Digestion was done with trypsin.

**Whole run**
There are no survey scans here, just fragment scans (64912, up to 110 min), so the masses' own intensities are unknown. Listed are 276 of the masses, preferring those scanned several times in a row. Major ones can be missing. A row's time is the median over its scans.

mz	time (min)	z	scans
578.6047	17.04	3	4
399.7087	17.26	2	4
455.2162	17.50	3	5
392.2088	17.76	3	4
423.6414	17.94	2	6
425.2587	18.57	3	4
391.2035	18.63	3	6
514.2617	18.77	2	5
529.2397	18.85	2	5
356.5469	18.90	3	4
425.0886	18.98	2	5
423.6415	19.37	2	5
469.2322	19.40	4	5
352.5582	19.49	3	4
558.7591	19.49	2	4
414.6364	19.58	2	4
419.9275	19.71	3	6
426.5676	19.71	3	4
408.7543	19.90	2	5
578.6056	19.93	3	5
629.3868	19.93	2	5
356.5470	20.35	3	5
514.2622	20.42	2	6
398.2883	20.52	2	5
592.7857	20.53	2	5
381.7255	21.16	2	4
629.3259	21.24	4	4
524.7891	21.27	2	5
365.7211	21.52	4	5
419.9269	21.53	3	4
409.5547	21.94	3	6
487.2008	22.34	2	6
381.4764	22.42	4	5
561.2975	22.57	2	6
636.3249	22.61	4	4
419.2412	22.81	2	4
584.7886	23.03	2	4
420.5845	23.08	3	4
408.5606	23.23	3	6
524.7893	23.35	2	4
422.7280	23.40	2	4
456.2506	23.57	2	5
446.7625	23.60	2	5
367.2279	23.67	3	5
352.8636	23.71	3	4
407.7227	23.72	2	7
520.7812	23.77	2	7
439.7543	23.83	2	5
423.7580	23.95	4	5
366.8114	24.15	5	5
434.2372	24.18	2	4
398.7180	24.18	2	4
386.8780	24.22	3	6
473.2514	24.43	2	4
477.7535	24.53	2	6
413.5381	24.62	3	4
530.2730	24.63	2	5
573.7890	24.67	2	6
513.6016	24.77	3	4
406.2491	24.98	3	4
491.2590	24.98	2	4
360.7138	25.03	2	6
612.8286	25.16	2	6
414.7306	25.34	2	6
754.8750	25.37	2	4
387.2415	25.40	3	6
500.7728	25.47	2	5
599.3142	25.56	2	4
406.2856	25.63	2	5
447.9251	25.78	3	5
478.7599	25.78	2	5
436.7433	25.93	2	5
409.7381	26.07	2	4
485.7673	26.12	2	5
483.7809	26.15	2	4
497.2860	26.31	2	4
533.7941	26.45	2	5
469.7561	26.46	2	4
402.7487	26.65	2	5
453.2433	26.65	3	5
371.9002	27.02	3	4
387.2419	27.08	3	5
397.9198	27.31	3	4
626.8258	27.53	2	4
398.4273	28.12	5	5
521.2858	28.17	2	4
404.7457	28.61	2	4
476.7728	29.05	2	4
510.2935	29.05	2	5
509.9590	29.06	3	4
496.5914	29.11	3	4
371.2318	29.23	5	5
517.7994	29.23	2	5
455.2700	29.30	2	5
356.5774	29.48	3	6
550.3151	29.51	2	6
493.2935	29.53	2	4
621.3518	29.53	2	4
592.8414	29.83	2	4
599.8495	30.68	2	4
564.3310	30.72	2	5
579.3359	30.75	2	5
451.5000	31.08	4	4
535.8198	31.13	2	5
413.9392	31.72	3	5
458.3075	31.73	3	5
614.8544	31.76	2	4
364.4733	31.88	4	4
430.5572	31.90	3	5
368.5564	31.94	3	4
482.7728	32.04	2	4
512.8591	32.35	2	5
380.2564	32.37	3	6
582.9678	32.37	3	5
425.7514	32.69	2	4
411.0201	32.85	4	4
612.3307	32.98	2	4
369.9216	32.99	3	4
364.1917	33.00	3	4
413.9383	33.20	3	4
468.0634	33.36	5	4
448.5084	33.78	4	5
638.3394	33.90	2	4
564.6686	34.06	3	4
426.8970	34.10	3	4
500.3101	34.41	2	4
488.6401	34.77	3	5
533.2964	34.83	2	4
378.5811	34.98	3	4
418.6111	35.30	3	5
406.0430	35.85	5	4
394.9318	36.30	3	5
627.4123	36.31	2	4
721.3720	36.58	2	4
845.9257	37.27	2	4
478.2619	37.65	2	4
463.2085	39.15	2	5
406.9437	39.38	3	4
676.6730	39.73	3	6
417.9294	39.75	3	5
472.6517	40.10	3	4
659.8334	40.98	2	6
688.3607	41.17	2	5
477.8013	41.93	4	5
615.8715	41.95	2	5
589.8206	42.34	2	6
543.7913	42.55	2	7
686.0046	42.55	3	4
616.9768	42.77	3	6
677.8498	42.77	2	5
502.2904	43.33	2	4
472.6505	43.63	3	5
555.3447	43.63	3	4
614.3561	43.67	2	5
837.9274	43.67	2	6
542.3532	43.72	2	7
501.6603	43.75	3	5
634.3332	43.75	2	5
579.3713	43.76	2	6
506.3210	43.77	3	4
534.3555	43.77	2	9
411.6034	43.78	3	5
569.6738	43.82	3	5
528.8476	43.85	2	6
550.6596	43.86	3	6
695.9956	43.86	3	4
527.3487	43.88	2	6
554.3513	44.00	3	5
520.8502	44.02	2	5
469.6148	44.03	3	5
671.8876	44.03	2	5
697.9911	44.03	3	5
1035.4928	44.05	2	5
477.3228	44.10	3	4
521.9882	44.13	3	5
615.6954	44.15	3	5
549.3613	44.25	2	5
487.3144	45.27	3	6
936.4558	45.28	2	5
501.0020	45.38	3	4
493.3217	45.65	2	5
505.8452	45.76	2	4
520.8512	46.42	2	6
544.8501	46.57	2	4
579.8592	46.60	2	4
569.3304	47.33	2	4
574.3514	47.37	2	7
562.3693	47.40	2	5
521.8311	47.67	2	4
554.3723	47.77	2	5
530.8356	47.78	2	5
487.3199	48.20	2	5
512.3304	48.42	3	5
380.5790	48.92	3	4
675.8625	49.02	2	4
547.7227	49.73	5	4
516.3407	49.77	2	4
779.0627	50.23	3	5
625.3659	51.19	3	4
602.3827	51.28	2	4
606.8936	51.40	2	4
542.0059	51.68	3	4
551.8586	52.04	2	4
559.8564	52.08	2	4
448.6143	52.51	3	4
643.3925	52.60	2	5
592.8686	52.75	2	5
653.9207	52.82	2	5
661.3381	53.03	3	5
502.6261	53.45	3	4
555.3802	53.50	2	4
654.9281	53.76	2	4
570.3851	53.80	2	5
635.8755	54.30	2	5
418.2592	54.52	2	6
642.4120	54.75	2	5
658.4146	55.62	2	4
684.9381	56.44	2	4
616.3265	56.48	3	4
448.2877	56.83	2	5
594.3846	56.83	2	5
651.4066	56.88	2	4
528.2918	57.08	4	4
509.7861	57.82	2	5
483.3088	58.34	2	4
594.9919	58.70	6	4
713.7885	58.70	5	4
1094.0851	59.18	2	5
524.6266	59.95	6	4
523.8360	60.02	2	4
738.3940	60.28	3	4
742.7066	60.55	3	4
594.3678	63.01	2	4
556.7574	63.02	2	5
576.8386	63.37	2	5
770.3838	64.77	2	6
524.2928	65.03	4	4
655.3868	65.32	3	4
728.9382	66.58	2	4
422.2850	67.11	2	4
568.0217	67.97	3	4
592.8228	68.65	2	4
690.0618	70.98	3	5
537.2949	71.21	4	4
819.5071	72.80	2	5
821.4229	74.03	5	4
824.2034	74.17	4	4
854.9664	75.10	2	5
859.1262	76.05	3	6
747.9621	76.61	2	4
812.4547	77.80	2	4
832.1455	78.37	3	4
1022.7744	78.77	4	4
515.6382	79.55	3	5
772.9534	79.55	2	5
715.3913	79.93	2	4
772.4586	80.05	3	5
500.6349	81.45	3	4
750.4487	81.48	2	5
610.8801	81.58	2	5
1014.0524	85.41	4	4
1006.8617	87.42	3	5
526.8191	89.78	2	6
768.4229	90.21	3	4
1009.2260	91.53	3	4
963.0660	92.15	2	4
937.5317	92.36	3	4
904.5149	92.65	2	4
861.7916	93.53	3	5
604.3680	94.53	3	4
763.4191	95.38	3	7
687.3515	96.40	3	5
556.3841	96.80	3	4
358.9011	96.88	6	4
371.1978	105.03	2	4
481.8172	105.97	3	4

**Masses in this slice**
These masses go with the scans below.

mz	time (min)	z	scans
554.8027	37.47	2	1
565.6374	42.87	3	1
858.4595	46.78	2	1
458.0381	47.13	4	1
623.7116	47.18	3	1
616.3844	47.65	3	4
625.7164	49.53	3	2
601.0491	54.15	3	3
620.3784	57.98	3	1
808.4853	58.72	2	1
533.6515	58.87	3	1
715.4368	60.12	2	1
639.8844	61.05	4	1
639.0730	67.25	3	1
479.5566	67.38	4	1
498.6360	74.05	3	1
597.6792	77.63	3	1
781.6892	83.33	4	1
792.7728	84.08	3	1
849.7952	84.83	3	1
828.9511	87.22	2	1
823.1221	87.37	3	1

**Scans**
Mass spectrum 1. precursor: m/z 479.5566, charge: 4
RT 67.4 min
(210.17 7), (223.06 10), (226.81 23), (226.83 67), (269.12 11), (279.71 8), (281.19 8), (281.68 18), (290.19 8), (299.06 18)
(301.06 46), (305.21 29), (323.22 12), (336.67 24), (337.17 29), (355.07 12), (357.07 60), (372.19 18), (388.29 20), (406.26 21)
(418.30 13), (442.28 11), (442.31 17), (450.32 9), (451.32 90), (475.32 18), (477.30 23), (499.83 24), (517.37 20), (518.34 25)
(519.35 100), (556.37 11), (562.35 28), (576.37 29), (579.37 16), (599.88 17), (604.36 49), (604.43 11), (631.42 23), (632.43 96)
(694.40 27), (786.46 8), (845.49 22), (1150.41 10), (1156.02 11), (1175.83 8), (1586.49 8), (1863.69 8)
Best candidate: (+304.21)-LGEISLDK(+304.21)K(+304.21)
Certainty: 99%
Other possibilities: none
Fragment annotation:
305.21: cleaved tag
418.30: b1
442.31: y2^2
451.32: y1
475.32: b2
499.83: y3^2
556.37: y4^2
576.37: a3
599.88: y5^2
604.36: b3
786.46: b5-18

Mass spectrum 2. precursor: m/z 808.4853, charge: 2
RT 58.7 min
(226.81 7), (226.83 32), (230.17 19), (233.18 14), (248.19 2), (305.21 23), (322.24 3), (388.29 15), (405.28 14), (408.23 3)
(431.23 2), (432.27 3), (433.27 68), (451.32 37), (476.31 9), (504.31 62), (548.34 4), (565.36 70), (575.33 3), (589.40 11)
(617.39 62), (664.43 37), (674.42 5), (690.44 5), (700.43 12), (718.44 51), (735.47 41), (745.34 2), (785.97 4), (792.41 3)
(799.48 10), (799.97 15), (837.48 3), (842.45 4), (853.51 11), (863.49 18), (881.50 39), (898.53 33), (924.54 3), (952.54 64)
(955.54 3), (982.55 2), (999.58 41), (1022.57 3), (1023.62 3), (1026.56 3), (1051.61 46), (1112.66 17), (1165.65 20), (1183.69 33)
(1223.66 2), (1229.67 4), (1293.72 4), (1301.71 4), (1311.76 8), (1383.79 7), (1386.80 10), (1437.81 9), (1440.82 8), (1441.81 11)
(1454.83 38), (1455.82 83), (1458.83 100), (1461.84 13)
Best candidate: (+304.21)-QALTYAVNK(+304.21)
Certainty: 99%
Other possibilities: none
Fragment annotation:
305.21: cleaved tag
405.28: a1
433.27: b1
451.32: y1
476.31: a2
504.31: b2
548.34: y2-17
565.36: y2
589.40: a3
617.39: b3
664.43: y3
690.44: a4
700.43: b4-18
718.44: b4
735.47: y4
799.48: precursor-18^2
799.97: precursor-17^2
853.51: a5
863.49: b5-18
881.50: b5
898.53: y5
924.54: a6
952.54: b6
982.55: y6-17
999.58: y6
1023.62: a7
1051.61: b7
1112.66: y7
1165.65: b8
1183.69: y8

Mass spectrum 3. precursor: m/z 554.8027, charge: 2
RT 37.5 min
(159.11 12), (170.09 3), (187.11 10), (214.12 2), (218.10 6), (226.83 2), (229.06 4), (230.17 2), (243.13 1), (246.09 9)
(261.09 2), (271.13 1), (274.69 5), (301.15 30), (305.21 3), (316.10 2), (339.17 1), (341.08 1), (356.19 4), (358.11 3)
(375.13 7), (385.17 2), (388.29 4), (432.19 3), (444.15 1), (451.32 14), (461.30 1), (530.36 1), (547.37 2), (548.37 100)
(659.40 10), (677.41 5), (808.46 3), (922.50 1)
Best candidate: SVNMEPK(+304.21)
Certainty: 99%
Other possibilities: none
Fragment annotation:
159.11: a2
187.11: b2
214.12: int. VN
218.10: int. NM-28
246.09: int. NM
261.09: int. ME
301.15: b3
305.21: cleaved tag
375.13: int. NME
432.19: b4
451.32: y1
530.36: y2-18
548.37: y2
659.40: y3-18
677.41: y3
808.46: y4
922.50: y5

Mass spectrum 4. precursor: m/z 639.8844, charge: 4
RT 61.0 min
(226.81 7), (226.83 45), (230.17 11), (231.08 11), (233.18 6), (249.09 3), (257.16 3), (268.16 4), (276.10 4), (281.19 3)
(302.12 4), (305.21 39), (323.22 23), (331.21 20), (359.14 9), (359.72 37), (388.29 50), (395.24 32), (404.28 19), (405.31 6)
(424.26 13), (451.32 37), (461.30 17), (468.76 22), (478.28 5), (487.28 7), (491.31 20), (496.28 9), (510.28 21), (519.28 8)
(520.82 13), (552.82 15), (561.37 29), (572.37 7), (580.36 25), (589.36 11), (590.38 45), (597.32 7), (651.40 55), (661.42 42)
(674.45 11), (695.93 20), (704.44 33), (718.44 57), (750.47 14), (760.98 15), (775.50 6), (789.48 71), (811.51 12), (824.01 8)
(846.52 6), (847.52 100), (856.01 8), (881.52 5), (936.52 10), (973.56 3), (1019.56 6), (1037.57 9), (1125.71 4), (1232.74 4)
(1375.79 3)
Best candidate: (+304.21)-ISVAGAMTLQK(+304.21)PVAEK(+304.21) picked at isotope +1
Certainty: 75%
Other possibilities: (+304.21)-ISVGAAMTLQK(+304.21)PVAEK(+304.21) picked at isotope +1 10%
Fragment annotation, taking the likeliest candidate:
268.16: int. PVA
305.21: cleaved tag
424.26: y5^2
451.32: y1
580.36: y2
651.40: y3
674.45: int. LQK(+304.21)
695.93: y7-17^2
704.44: y7^2
750.47: y4
760.98: y8^2
775.50: int. TLQK(+304.21)
811.51: y9^2
847.52: y5

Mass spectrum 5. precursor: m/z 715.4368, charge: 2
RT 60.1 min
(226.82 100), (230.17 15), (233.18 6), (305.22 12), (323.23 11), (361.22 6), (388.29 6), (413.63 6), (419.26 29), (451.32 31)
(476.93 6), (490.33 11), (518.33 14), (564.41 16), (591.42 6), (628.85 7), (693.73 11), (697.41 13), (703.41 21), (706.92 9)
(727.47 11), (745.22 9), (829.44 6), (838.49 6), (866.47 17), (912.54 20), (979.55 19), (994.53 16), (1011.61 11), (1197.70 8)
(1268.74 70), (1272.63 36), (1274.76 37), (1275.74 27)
Best candidate: (+304.21)-NVGQYLK(+304.21)
Certainty: 98%
Other possibilities: none
Fragment annotation:
305.22: cleaved tag
419.26: b1
451.32: y1
490.33: a2
518.33: b2
564.41: y2
703.41: b4
706.92: precursor-17^2
727.47: y3
838.49: y4-17
866.47: b5
912.54: y5
979.55: b6
1011.61: y6

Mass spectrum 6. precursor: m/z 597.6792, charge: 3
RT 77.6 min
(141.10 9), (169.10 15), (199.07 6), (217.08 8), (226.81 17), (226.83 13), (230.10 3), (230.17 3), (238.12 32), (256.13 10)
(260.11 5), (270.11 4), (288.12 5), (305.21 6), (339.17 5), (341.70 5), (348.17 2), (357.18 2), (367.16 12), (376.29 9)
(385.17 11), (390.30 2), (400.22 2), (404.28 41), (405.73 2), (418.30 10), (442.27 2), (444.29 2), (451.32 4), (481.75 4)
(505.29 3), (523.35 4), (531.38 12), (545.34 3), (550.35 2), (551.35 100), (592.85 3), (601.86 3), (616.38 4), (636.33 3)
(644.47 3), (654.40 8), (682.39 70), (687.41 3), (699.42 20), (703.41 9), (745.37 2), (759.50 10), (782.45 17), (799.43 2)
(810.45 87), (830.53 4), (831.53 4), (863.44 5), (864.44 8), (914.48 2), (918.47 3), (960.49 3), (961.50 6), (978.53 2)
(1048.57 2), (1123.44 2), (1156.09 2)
Best candidate: (+304.21)-ILLDAPC(+57.02)SATGVIR picked at isotope +1
Certainty: 90%
Other possibilities: none
Fragment annotation:
305.21: cleaved tag
390.30: a1
418.30: b1
444.29: y4
531.38: b2
545.34: y5
616.38: y6
644.47: b3
703.41: y7
759.50: b4
830.53: b5
831.53: b5 iso1
863.44: y8
864.44: y8 iso1
960.49: y9
961.50: y9 iso1

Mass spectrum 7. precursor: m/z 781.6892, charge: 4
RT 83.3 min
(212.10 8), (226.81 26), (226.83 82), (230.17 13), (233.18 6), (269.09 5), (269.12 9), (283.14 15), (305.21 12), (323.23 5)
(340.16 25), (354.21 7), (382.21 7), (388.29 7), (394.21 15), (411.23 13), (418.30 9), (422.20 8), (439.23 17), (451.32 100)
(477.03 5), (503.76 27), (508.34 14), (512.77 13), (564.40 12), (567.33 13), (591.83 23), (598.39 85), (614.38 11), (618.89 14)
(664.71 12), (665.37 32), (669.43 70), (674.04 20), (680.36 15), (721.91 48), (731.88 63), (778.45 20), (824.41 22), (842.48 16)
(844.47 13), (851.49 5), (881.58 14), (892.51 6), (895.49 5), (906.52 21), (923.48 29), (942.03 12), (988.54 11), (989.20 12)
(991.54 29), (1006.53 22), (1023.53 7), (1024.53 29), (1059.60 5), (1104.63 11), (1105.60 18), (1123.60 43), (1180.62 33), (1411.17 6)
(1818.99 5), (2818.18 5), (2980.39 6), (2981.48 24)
Best candidate: (+304.21)-K(+304.21)DNTDFLLQQAHLFETYK(+304.21)
Certainty: 99%
Other possibilities: none
Fragment annotation:
305.21: cleaved tag
451.32: y1
591.83: b5^2
614.38: y2
665.37: b6^2
674.04: b12^3
721.91: b7^2
778.45: b8^2
842.48: b9^2
844.47: y4
906.52: b10^2
942.03: b11^2
991.54: y5
1104.63: y6

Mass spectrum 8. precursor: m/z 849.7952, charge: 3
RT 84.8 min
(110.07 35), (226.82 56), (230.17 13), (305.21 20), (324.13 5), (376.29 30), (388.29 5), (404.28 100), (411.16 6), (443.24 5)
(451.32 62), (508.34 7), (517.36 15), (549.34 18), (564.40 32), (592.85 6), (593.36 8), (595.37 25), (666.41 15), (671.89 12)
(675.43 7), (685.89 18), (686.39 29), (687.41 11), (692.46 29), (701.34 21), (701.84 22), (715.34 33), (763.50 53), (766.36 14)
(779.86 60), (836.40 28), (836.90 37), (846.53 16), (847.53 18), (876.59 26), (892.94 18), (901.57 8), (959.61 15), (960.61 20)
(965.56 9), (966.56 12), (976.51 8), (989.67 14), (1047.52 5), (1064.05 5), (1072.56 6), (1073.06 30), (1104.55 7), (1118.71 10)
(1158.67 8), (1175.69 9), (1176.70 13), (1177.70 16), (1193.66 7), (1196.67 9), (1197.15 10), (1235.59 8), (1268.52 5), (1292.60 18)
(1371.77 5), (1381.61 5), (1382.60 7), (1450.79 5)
Best candidate: (+304.21)-VPWC(+57.02)EAGMGHELLAQLK(+304.21)
Certainty: 99%
Other possibilities: none
Fragment annotation:
110.07: immonium H
305.21: cleaved tag
324.13: int. GHE
376.29: a1
404.28: b1
451.32: y1
564.40: y2
675.43: y3-17
687.41: b3
692.46: y3
715.34: b10^2
763.50: y4
779.86: b11^2
836.40: b12^2
836.90: b12^2 iso1
876.59: y5
892.94: b13^2
989.67: y6
1047.52: b6
1072.56: y16^2
1104.55: b7
1118.71: y7
1235.59: b8
1292.60: b9
Apparently also in the isolation window: (+304.21)-VIESLIHSGEPLGLEAGSK(+304.21), 3+, precursor 848.82. Ions: b2 517.36, y3 595.37, y4 666.41, b5 846.53, b6 959.61, y7 965.56, y9 1175.69

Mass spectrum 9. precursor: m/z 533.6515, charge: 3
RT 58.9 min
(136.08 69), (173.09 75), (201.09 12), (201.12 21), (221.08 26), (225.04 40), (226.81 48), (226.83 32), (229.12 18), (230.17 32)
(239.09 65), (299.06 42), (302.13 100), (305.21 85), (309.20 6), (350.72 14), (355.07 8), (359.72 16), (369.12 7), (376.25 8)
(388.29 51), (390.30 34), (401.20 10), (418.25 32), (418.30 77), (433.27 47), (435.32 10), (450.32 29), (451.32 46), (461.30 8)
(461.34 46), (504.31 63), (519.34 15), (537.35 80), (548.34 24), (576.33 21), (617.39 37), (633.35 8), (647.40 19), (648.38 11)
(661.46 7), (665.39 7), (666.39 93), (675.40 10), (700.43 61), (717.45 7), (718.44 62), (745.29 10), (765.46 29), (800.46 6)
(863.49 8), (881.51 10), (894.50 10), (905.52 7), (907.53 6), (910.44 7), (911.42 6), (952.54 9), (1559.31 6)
Relative to scan 2, the neutral mass is about 17.02 Da lighter. Shared peaks include scan 2's b1, b2, b3, b4, b5, b6 and y1. Shifted by that mass: scan 2's y2 to 548.34, y3 to 647.40.
Best candidate: (+304.21)-QALTYAVN(-17.03)K(+304.21)
Certainty: 70%
Other possibilities: none
Fragment annotation:
136.08: immonium Y
305.21: cleaved tag
359.72: y4^2
433.27: b1
451.32: y1
504.31: b2
548.34: y2
617.39: b3
647.40: y3
700.43: b4-18
718.44: b4
863.49: b5-18
881.51: b5
952.54: b6

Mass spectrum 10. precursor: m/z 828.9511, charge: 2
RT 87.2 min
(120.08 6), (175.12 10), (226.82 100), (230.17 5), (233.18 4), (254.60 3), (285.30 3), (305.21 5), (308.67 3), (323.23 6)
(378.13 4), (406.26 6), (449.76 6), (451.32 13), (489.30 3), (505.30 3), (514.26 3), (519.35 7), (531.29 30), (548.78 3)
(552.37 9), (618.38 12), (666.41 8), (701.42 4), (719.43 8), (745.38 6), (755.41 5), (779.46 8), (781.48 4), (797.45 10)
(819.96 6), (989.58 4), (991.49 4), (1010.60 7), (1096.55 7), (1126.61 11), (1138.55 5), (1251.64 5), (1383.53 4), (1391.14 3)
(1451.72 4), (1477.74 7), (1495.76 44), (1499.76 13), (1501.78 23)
Best candidate: (+304.21)-TLFMTLDQLDR
Certainty: 99%
Other possibilities: none
Fragment annotation:
120.08: immonium F
175.12: y1
305.21: cleaved tag
406.26: b1
514.26: y4-17
519.35: b2
531.29: y4
666.41: b3
797.45: b4
819.96: precursor-18^2
991.49: y8
1126.61: b7
1138.55: y9
1251.64: y10

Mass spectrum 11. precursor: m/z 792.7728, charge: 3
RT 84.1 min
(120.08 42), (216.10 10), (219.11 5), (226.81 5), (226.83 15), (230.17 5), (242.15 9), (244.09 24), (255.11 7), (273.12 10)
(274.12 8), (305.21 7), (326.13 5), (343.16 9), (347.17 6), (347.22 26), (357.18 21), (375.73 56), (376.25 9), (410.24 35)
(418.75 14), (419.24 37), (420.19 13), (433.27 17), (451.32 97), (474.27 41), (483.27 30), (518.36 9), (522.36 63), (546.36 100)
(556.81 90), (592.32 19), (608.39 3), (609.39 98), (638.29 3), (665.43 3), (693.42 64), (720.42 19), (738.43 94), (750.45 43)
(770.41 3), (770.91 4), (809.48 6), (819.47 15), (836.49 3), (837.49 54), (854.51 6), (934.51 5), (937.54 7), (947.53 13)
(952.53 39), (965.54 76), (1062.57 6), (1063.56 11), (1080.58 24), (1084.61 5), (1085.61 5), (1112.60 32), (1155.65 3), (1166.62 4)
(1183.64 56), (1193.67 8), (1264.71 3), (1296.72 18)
Best candidate: (+304.21)-AGIFGSQFAIQDVESAK(+304.21)
Certainty: 99%
Other possibilities: none
Fragment annotation:
120.08: immonium F
216.10: int. SQ
219.11: int. FA
242.15: int. IQ
244.09: int. QD
255.11: int. GSQ-18
273.12: int. GSQ
305.21: cleaved tag
343.16: int. QDV
347.17: int. QFA
357.18: int. IQD
376.25: b1
420.19: int. FGSQ
433.27: b2
451.32: y1
518.36: a3
522.36: y2
546.36: b3
609.39: y3
665.43: a4
693.42: b4
720.42: y4-18
738.43: y4
750.45: b5
819.47: b6-18
934.51: y6-18
937.54: a7
947.53: b7-18
952.53: y6
965.54: b7
1062.57: y7-18
1063.56: y7-17
1080.58: y7
1084.61: a8
1085.61: a8 iso1
1112.60: b8
1155.65: a9
1166.62: b9-17
1183.64: b9
1193.67: y8
1264.71: y9
1296.72: b10

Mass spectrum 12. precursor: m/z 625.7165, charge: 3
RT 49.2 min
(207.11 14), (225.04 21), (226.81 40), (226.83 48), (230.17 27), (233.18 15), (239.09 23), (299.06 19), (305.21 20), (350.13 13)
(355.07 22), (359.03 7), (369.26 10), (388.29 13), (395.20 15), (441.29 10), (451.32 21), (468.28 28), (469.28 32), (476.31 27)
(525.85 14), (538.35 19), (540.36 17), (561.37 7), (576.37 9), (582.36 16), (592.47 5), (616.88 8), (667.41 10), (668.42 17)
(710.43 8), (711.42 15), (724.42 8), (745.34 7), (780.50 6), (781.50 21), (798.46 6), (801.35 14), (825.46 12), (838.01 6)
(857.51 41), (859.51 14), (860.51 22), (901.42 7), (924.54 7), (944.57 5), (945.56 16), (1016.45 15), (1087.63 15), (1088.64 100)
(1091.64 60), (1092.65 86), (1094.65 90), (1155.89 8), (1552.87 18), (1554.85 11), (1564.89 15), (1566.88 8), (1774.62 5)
Best candidate: (+304.21)-K(+304.21)VDVTGT(+27.99)SK(+304.21)
Certainty: 35%
Other possibilities: none
Fragment annotation:
305.21: cleaved tag
369.26: b1^2
451.32: y1
476.31: b3^2
525.85: b4^2
538.35: y2
576.37: b5^2
724.42: y4
825.46: y5
924.54: y6

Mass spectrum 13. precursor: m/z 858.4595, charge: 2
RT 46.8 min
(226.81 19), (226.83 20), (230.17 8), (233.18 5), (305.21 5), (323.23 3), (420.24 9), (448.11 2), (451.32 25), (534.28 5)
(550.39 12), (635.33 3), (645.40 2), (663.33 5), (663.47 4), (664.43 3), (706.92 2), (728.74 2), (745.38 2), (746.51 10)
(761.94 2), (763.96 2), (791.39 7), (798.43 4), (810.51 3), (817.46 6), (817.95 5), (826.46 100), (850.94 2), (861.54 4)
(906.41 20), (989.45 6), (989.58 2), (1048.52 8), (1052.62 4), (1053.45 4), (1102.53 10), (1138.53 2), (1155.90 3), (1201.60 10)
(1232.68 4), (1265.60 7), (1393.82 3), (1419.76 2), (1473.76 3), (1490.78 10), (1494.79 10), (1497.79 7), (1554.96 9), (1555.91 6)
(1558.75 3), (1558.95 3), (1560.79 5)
Best candidate: (+304.21)-DNEQDM(+15.99)IVK(+304.21)
Certainty: 99%
Other possibilities: none
Fragment annotation:
305.21: cleaved tag
420.24: b1
451.32: y1
534.28: b2
550.39: y2
635.33: a3
663.33: b3
663.47: y3
746.51: y4-64
791.39: b4
810.51: y4
826.46: precursor-64^2
861.54: y5-64
906.41: b5
989.45: b6-64
1053.45: b6
1102.53: b7-64
1201.60: b8-64
1232.68: y8-64
1265.60: b8

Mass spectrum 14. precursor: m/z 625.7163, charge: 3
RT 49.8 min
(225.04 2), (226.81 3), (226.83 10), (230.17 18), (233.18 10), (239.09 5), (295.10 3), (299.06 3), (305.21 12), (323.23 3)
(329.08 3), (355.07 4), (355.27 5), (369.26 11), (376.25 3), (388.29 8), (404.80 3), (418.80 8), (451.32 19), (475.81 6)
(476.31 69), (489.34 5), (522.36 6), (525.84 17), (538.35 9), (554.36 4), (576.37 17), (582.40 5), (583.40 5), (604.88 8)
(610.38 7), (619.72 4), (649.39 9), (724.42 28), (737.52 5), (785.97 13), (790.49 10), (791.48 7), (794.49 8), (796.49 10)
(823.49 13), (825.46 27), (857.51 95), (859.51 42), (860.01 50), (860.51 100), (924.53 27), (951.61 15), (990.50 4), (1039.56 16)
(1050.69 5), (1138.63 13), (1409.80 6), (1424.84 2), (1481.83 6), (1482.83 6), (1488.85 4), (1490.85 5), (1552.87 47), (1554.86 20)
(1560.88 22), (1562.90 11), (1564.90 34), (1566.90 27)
Best candidate: (+304.21)-K(+304.21)VDVTGT(+27.99)SK(+304.21)
Certainty: 85%
Other possibilities: none
Fragment annotation:
305.21: cleaved tag
369.26: b1^2
418.80: b2^2
451.32: y1
476.31: b3^2
525.84: b4^2
538.35: y2
576.37: b5^2
604.88: b6^2
619.72: precursor-18^3
649.39: y3-18
724.42: y4
737.52: b1
825.46: y5
924.53: y6
951.61: b3
1039.56: y7
1050.69: b4
1138.63: y8
1424.84: b8

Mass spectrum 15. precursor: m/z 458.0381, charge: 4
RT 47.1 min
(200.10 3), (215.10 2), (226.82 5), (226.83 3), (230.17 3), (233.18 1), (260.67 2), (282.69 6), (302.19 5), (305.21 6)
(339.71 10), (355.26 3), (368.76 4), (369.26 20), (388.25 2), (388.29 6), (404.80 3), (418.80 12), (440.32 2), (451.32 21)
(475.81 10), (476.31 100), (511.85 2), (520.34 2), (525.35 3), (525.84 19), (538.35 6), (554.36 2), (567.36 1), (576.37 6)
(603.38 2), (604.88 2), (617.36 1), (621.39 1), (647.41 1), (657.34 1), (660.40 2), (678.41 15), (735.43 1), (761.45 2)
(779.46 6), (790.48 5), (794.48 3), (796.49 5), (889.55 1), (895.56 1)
Against scan 14, this peptide measures about 46.00 Da lighter. The peaks in common include that scan's b1^2, b2^2, b3^2, b4^2, b5^2, b6^2, y1 and y2. Shifted by that mass: that scan's y4 to 678.41, y5 to 779.46.
Best candidate: (+304.21)-K(+304.21)VDVTGT(-18.01)SK(+304.21)
Certainty: 75%
Other possibilities: (+304.21)-K(+304.21)VDVTGTS(-18.01)K(+304.21) 15%
Fragment annotation, taking the likeliest candidate:
215.10: int. VD
260.67: y2-18^2
302.19: y3-18^2
305.21: cleaved tag
339.71: y4^2
369.26: b1^2
418.80: b2^2
451.32: y1
476.31: b3^2
520.34: y2-18
525.84: b4^2
538.35: y2
567.36: b5-18^2
576.37: b5^2
603.38: y3-18
604.88: b6^2
621.39: y3
660.40: y4-18
678.41: y4
761.45: y5-18
779.46: y5

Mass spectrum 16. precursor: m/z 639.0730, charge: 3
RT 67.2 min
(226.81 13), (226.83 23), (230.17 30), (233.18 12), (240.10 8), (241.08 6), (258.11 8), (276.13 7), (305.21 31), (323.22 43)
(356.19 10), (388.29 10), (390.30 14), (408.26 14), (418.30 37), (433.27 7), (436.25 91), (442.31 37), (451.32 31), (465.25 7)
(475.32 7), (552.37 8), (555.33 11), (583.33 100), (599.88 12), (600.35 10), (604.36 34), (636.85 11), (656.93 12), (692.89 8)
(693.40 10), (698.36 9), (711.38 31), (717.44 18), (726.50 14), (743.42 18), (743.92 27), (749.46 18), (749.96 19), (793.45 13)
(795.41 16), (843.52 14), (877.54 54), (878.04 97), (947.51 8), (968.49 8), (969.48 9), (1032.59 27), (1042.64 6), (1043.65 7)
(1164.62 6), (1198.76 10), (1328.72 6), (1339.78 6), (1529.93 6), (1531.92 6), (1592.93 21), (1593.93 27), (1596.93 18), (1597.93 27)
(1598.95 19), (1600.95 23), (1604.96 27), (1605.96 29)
The same neutral mass as scan 1, at another charge and at about the same time. Shared peaks include that scan's b1, b2, b3, y1, y2^2 and y5^2.
Best candidate: (+304.21)-LGEISLDK(+304.21)K(+304.21)
Certainty: 99%
Other possibilities: none
Fragment annotation:
305.21: cleaved tag
390.30: a1
418.30: b1
442.31: y2^2
451.32: y1
475.32: b2
599.88: y5^2
604.36: b3
717.44: b4
749.46: y8^2
749.96: y8^2 iso1
1032.59: b7
1198.76: y5

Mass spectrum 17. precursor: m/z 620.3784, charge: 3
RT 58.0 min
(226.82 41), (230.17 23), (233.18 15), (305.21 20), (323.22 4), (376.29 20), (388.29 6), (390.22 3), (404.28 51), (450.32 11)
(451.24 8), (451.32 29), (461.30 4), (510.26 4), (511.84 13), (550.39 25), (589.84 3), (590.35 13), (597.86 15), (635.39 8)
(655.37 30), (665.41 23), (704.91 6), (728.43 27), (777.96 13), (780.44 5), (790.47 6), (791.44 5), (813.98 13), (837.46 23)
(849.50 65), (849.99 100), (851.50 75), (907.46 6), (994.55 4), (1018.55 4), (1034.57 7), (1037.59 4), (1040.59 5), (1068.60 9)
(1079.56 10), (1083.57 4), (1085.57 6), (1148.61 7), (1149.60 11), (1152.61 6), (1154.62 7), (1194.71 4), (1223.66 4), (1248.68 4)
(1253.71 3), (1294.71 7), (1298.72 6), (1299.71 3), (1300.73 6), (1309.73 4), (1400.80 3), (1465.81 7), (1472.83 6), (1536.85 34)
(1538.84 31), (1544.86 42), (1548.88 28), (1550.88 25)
Best candidate: (+304.21)-VWK(+304.21)GDDVK(+304.21)
Certainty: 99%
Other possibilities: none
Fragment annotation:
305.21: cleaved tag
376.29: a1
404.28: b1
451.32: y1
511.84: b3^2
550.39: y2
597.86: b5^2
635.39: y6^2
655.37: b6^2
665.41: y3
704.91: b7^2
728.43: y7^2
780.44: y4
791.44: int. WK(+304.21)GD
837.46: y5
1194.71: b5
1309.73: b6

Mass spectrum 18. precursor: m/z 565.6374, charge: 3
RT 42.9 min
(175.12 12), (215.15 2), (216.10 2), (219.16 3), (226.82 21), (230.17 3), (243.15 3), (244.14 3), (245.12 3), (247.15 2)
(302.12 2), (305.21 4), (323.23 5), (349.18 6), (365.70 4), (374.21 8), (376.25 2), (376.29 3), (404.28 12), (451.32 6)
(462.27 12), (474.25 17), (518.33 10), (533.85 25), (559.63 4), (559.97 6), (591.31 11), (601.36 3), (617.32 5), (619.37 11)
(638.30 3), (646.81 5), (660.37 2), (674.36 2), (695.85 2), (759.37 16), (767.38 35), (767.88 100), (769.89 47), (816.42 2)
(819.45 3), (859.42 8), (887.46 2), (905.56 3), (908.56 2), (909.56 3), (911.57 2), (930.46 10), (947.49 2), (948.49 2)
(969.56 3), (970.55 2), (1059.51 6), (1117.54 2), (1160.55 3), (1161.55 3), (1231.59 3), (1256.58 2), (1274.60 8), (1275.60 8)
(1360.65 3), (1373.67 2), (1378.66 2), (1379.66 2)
Best candidate: (+304.21)-VNTEAERELSSR
Certainty: 99%
Other possibilities: none
Fragment annotation:
175.12: y1
244.14: y2-18
245.12: y2-17
305.21: cleaved tag
349.18: y3
365.70: y6-17^2
374.21: y6^2
376.29: a1
404.28: b1
462.27: y4
474.25: y8^2
518.33: b2
559.63: precursor-18^3
559.97: precursor-17^3
591.31: y5
601.36: b3-18
617.32: b8^2
619.37: b3
819.45: b5
859.42: y7-17
930.46: y8-17
947.49: y8
948.49: b6
1059.51: y9-17
1160.55: y10-17
1161.55: y10-17 iso1
1274.60: y11-17
1275.60: y11-17 iso1

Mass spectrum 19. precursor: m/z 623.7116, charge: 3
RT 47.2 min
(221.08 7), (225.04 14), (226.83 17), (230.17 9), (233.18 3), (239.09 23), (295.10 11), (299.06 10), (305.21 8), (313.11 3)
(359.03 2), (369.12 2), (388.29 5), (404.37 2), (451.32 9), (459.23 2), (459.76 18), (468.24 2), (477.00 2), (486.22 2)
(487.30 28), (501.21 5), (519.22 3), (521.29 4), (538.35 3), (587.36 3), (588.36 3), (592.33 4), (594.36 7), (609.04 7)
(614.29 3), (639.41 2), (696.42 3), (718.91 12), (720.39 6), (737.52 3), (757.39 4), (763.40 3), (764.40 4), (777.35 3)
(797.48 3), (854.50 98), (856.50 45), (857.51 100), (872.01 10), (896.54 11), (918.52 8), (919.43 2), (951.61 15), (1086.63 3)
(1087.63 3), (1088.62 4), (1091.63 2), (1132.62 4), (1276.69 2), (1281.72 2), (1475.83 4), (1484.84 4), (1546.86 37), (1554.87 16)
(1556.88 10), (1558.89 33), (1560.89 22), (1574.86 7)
Best candidate: (+304.21)-K(+304.21)VDVTGTSK(+304.21) with a sodium ion in place of a proton (+21.982 Da); the site is not settled
Certainty: 40%
Other possibilities: none
Fragment annotation:
305.21: cleaved tag
451.32: y1
487.30: b3^2
538.35: y2
587.36: b5^2
696.42: y4
737.52: b1
896.54: y6
1132.62: y8

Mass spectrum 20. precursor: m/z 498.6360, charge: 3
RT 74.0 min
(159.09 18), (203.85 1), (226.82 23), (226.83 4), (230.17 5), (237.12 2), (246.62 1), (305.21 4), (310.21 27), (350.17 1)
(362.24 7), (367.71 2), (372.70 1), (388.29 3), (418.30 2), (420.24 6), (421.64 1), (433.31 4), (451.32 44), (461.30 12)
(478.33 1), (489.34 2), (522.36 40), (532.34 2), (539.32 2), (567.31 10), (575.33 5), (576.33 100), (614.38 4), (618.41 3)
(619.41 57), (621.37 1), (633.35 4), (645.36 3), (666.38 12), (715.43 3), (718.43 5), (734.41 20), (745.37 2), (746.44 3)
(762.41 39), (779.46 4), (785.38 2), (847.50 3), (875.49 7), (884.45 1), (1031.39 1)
Best candidate: (+304.21)-GVDWLPAK(+304.21)
Certainty: 99%
Other possibilities: none
Fragment annotation:
159.09: immonium W
305.21: cleaved tag
310.21: y3^2
362.24: b1
433.31: a2
451.32: y1
461.30: b2
522.36: y2
576.33: b3
619.41: y3
734.41: a4
762.41: b4
847.50: a5
875.49: b5

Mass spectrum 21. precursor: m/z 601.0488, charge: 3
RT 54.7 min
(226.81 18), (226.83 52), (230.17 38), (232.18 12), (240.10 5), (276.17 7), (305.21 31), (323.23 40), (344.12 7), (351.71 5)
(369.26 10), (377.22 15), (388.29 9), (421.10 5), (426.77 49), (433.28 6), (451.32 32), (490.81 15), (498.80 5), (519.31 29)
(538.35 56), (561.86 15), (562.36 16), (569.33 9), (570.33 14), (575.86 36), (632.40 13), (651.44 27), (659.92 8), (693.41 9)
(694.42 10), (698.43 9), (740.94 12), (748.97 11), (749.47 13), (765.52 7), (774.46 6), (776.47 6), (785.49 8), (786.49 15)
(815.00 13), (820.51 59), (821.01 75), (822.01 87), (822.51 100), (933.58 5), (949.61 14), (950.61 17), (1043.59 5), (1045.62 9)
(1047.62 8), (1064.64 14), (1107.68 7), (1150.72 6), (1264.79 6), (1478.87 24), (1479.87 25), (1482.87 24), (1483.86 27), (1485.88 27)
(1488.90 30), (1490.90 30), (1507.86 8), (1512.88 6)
Best candidate: (+304.21)-K(+304.21)DQGLLSK(+304.21)
Certainty: 99%
Other possibilities: none
Fragment annotation:
305.21: cleaved tag
369.26: b1^2
426.77: b2^2
451.32: y1
490.81: b3^2
519.31: b4^2
538.35: y2
575.86: b5^2
632.40: b6^2
651.44: y3
949.61: y6
1047.62: y7-17
1064.64: y7
1150.72: b5

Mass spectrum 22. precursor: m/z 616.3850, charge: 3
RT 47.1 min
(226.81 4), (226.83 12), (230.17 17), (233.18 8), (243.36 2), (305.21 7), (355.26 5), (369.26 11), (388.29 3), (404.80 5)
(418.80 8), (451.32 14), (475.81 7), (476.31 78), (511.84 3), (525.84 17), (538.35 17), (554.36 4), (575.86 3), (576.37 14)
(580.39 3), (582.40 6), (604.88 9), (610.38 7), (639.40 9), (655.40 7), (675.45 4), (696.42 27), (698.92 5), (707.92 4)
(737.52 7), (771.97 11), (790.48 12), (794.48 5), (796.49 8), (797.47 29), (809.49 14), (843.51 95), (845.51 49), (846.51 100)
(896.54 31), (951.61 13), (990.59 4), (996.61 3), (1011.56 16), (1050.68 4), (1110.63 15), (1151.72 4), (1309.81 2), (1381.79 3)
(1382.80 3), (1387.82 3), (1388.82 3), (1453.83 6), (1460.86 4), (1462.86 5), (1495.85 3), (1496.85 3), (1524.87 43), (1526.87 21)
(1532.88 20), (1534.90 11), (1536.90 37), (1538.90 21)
Compared with scan 14, the neutral mass is about 27.99 Da lighter. Shared peaks include scan 14's b3, b3^2, b4, b4^2, b5^2, b6^2, y1 and y2. Moved by the same mass: that scan's y4 to 696.42, y5 to 797.47, y6 to 896.54, y7 to 1011.56, y8 to 1110.63.
Best candidate: (+304.21)-K(+304.21)VDVTGTSK(+304.21)
Certainty: 99%
Other possibilities: none
Fragment annotation:
305.21: cleaved tag
369.26: b1^2
418.80: b2^2
451.32: y1
476.31: b3^2
525.84: b4^2
538.35: y2
576.37: b5^2
604.88: b6^2
610.38: precursor-18^3
639.40: y3
655.40: b7^2
696.42: y4
698.92: b8^2
737.52: b1
797.47: y5
896.54: y6
951.61: b3
1011.56: y7
1050.68: b4
1110.63: y8
1151.72: b5
1309.81: b7

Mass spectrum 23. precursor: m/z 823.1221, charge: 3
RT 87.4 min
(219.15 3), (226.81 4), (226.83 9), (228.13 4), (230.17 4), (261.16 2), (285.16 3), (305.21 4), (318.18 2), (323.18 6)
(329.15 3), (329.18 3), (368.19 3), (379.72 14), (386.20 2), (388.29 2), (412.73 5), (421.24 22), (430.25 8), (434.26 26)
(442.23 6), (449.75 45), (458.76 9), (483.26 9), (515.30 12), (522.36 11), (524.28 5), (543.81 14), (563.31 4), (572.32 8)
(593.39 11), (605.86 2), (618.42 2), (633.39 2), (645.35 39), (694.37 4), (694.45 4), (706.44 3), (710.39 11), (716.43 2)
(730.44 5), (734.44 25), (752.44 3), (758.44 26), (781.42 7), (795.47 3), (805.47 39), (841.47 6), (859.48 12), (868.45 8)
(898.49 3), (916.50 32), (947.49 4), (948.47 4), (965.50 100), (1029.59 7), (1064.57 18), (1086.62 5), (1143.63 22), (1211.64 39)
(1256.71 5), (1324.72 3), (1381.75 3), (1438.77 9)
Best candidate: (+304.21)-EPNITGLGGIFVPSSGIVSYR
Certainty: 99%
Other possibilities: none
Fragment annotation:
228.13: int. NI
261.16: int. IF
285.16: int. GLGG
305.21: cleaved tag
318.18: int. GIF
329.15: int. PSSG
329.18: int. NIT
386.20: int. NITG
434.26: b1
442.23: int. PSSGI
483.26: y9^2
524.28: y4
645.35: b3
730.44: a4
758.44: b4
781.42: y7
841.47: b5-18
859.48: b5
868.45: y8
898.49: b6-18
916.50: b6
947.49: y9-18
948.47: y9-17
965.50: y9
1029.59: b7
1064.57: y10
1086.62: b8
1143.63: b9
1211.64: y11
1256.71: b10
1324.72: y12
1381.75: y13
1438.77: y14

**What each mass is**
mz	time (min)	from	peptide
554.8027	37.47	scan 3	SVNMEPK(+304.21)
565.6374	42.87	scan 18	(+304.21)-VNTEAERELSSR
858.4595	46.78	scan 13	(+304.21)-DNEQDM(+15.99)IVK(+304.21)
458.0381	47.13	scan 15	(+304.21)-K(+304.21)VDVTGT(-18.01)SK(+304.21) (site uncertain)
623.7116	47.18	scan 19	(+304.21)-K(+304.21)VDVTGTSK(+304.21) + a sodium ion in place of a proton (+21.982 Da) (site open) (only a guess)
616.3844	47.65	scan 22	(+304.21)-K(+304.21)VDVTGTSK(+304.21)
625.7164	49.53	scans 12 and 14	(+304.21)-K(+304.21)VDVTGT(+27.99)SK(+304.21)
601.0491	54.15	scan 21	(+304.21)-K(+304.21)DQGLLSK(+304.21)
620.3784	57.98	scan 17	(+304.21)-VWK(+304.21)GDDVK(+304.21)
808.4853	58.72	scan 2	(+304.21)-QALTYAVNK(+304.21)
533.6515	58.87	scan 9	(+304.21)-QALTYAVN(-17.03)K(+304.21) (uncertain)
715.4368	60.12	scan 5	(+304.21)-NVGQYLK(+304.21)
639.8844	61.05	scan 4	(+304.21)-ISVAGAMTLQK(+304.21)PVAEK(+304.21) picked at isotope +1 (uncertain)
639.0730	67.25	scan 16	(+304.21)-LGEISLDK(+304.21)K(+304.21)
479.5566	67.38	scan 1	(+304.21)-LGEISLDK(+304.21)K(+304.21)
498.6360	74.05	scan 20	(+304.21)-GVDWLPAK(+304.21)
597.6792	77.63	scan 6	(+304.21)-ILLDAPC(+57.02)SATGVIR picked at isotope +1
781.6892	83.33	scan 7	(+304.21)-K(+304.21)DNTDFLLQQAHLFETYK(+304.21)
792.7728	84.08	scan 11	(+304.21)-AGIFGSQFAIQDVESAK(+304.21)
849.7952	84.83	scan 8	(+304.21)-VPWC(+57.02)EAGMGHELLAQLK(+304.21)
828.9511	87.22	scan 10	(+304.21)-TLFMTLDQLDR
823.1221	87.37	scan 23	(+304.21)-EPNITGLGGIFVPSSGIVSYR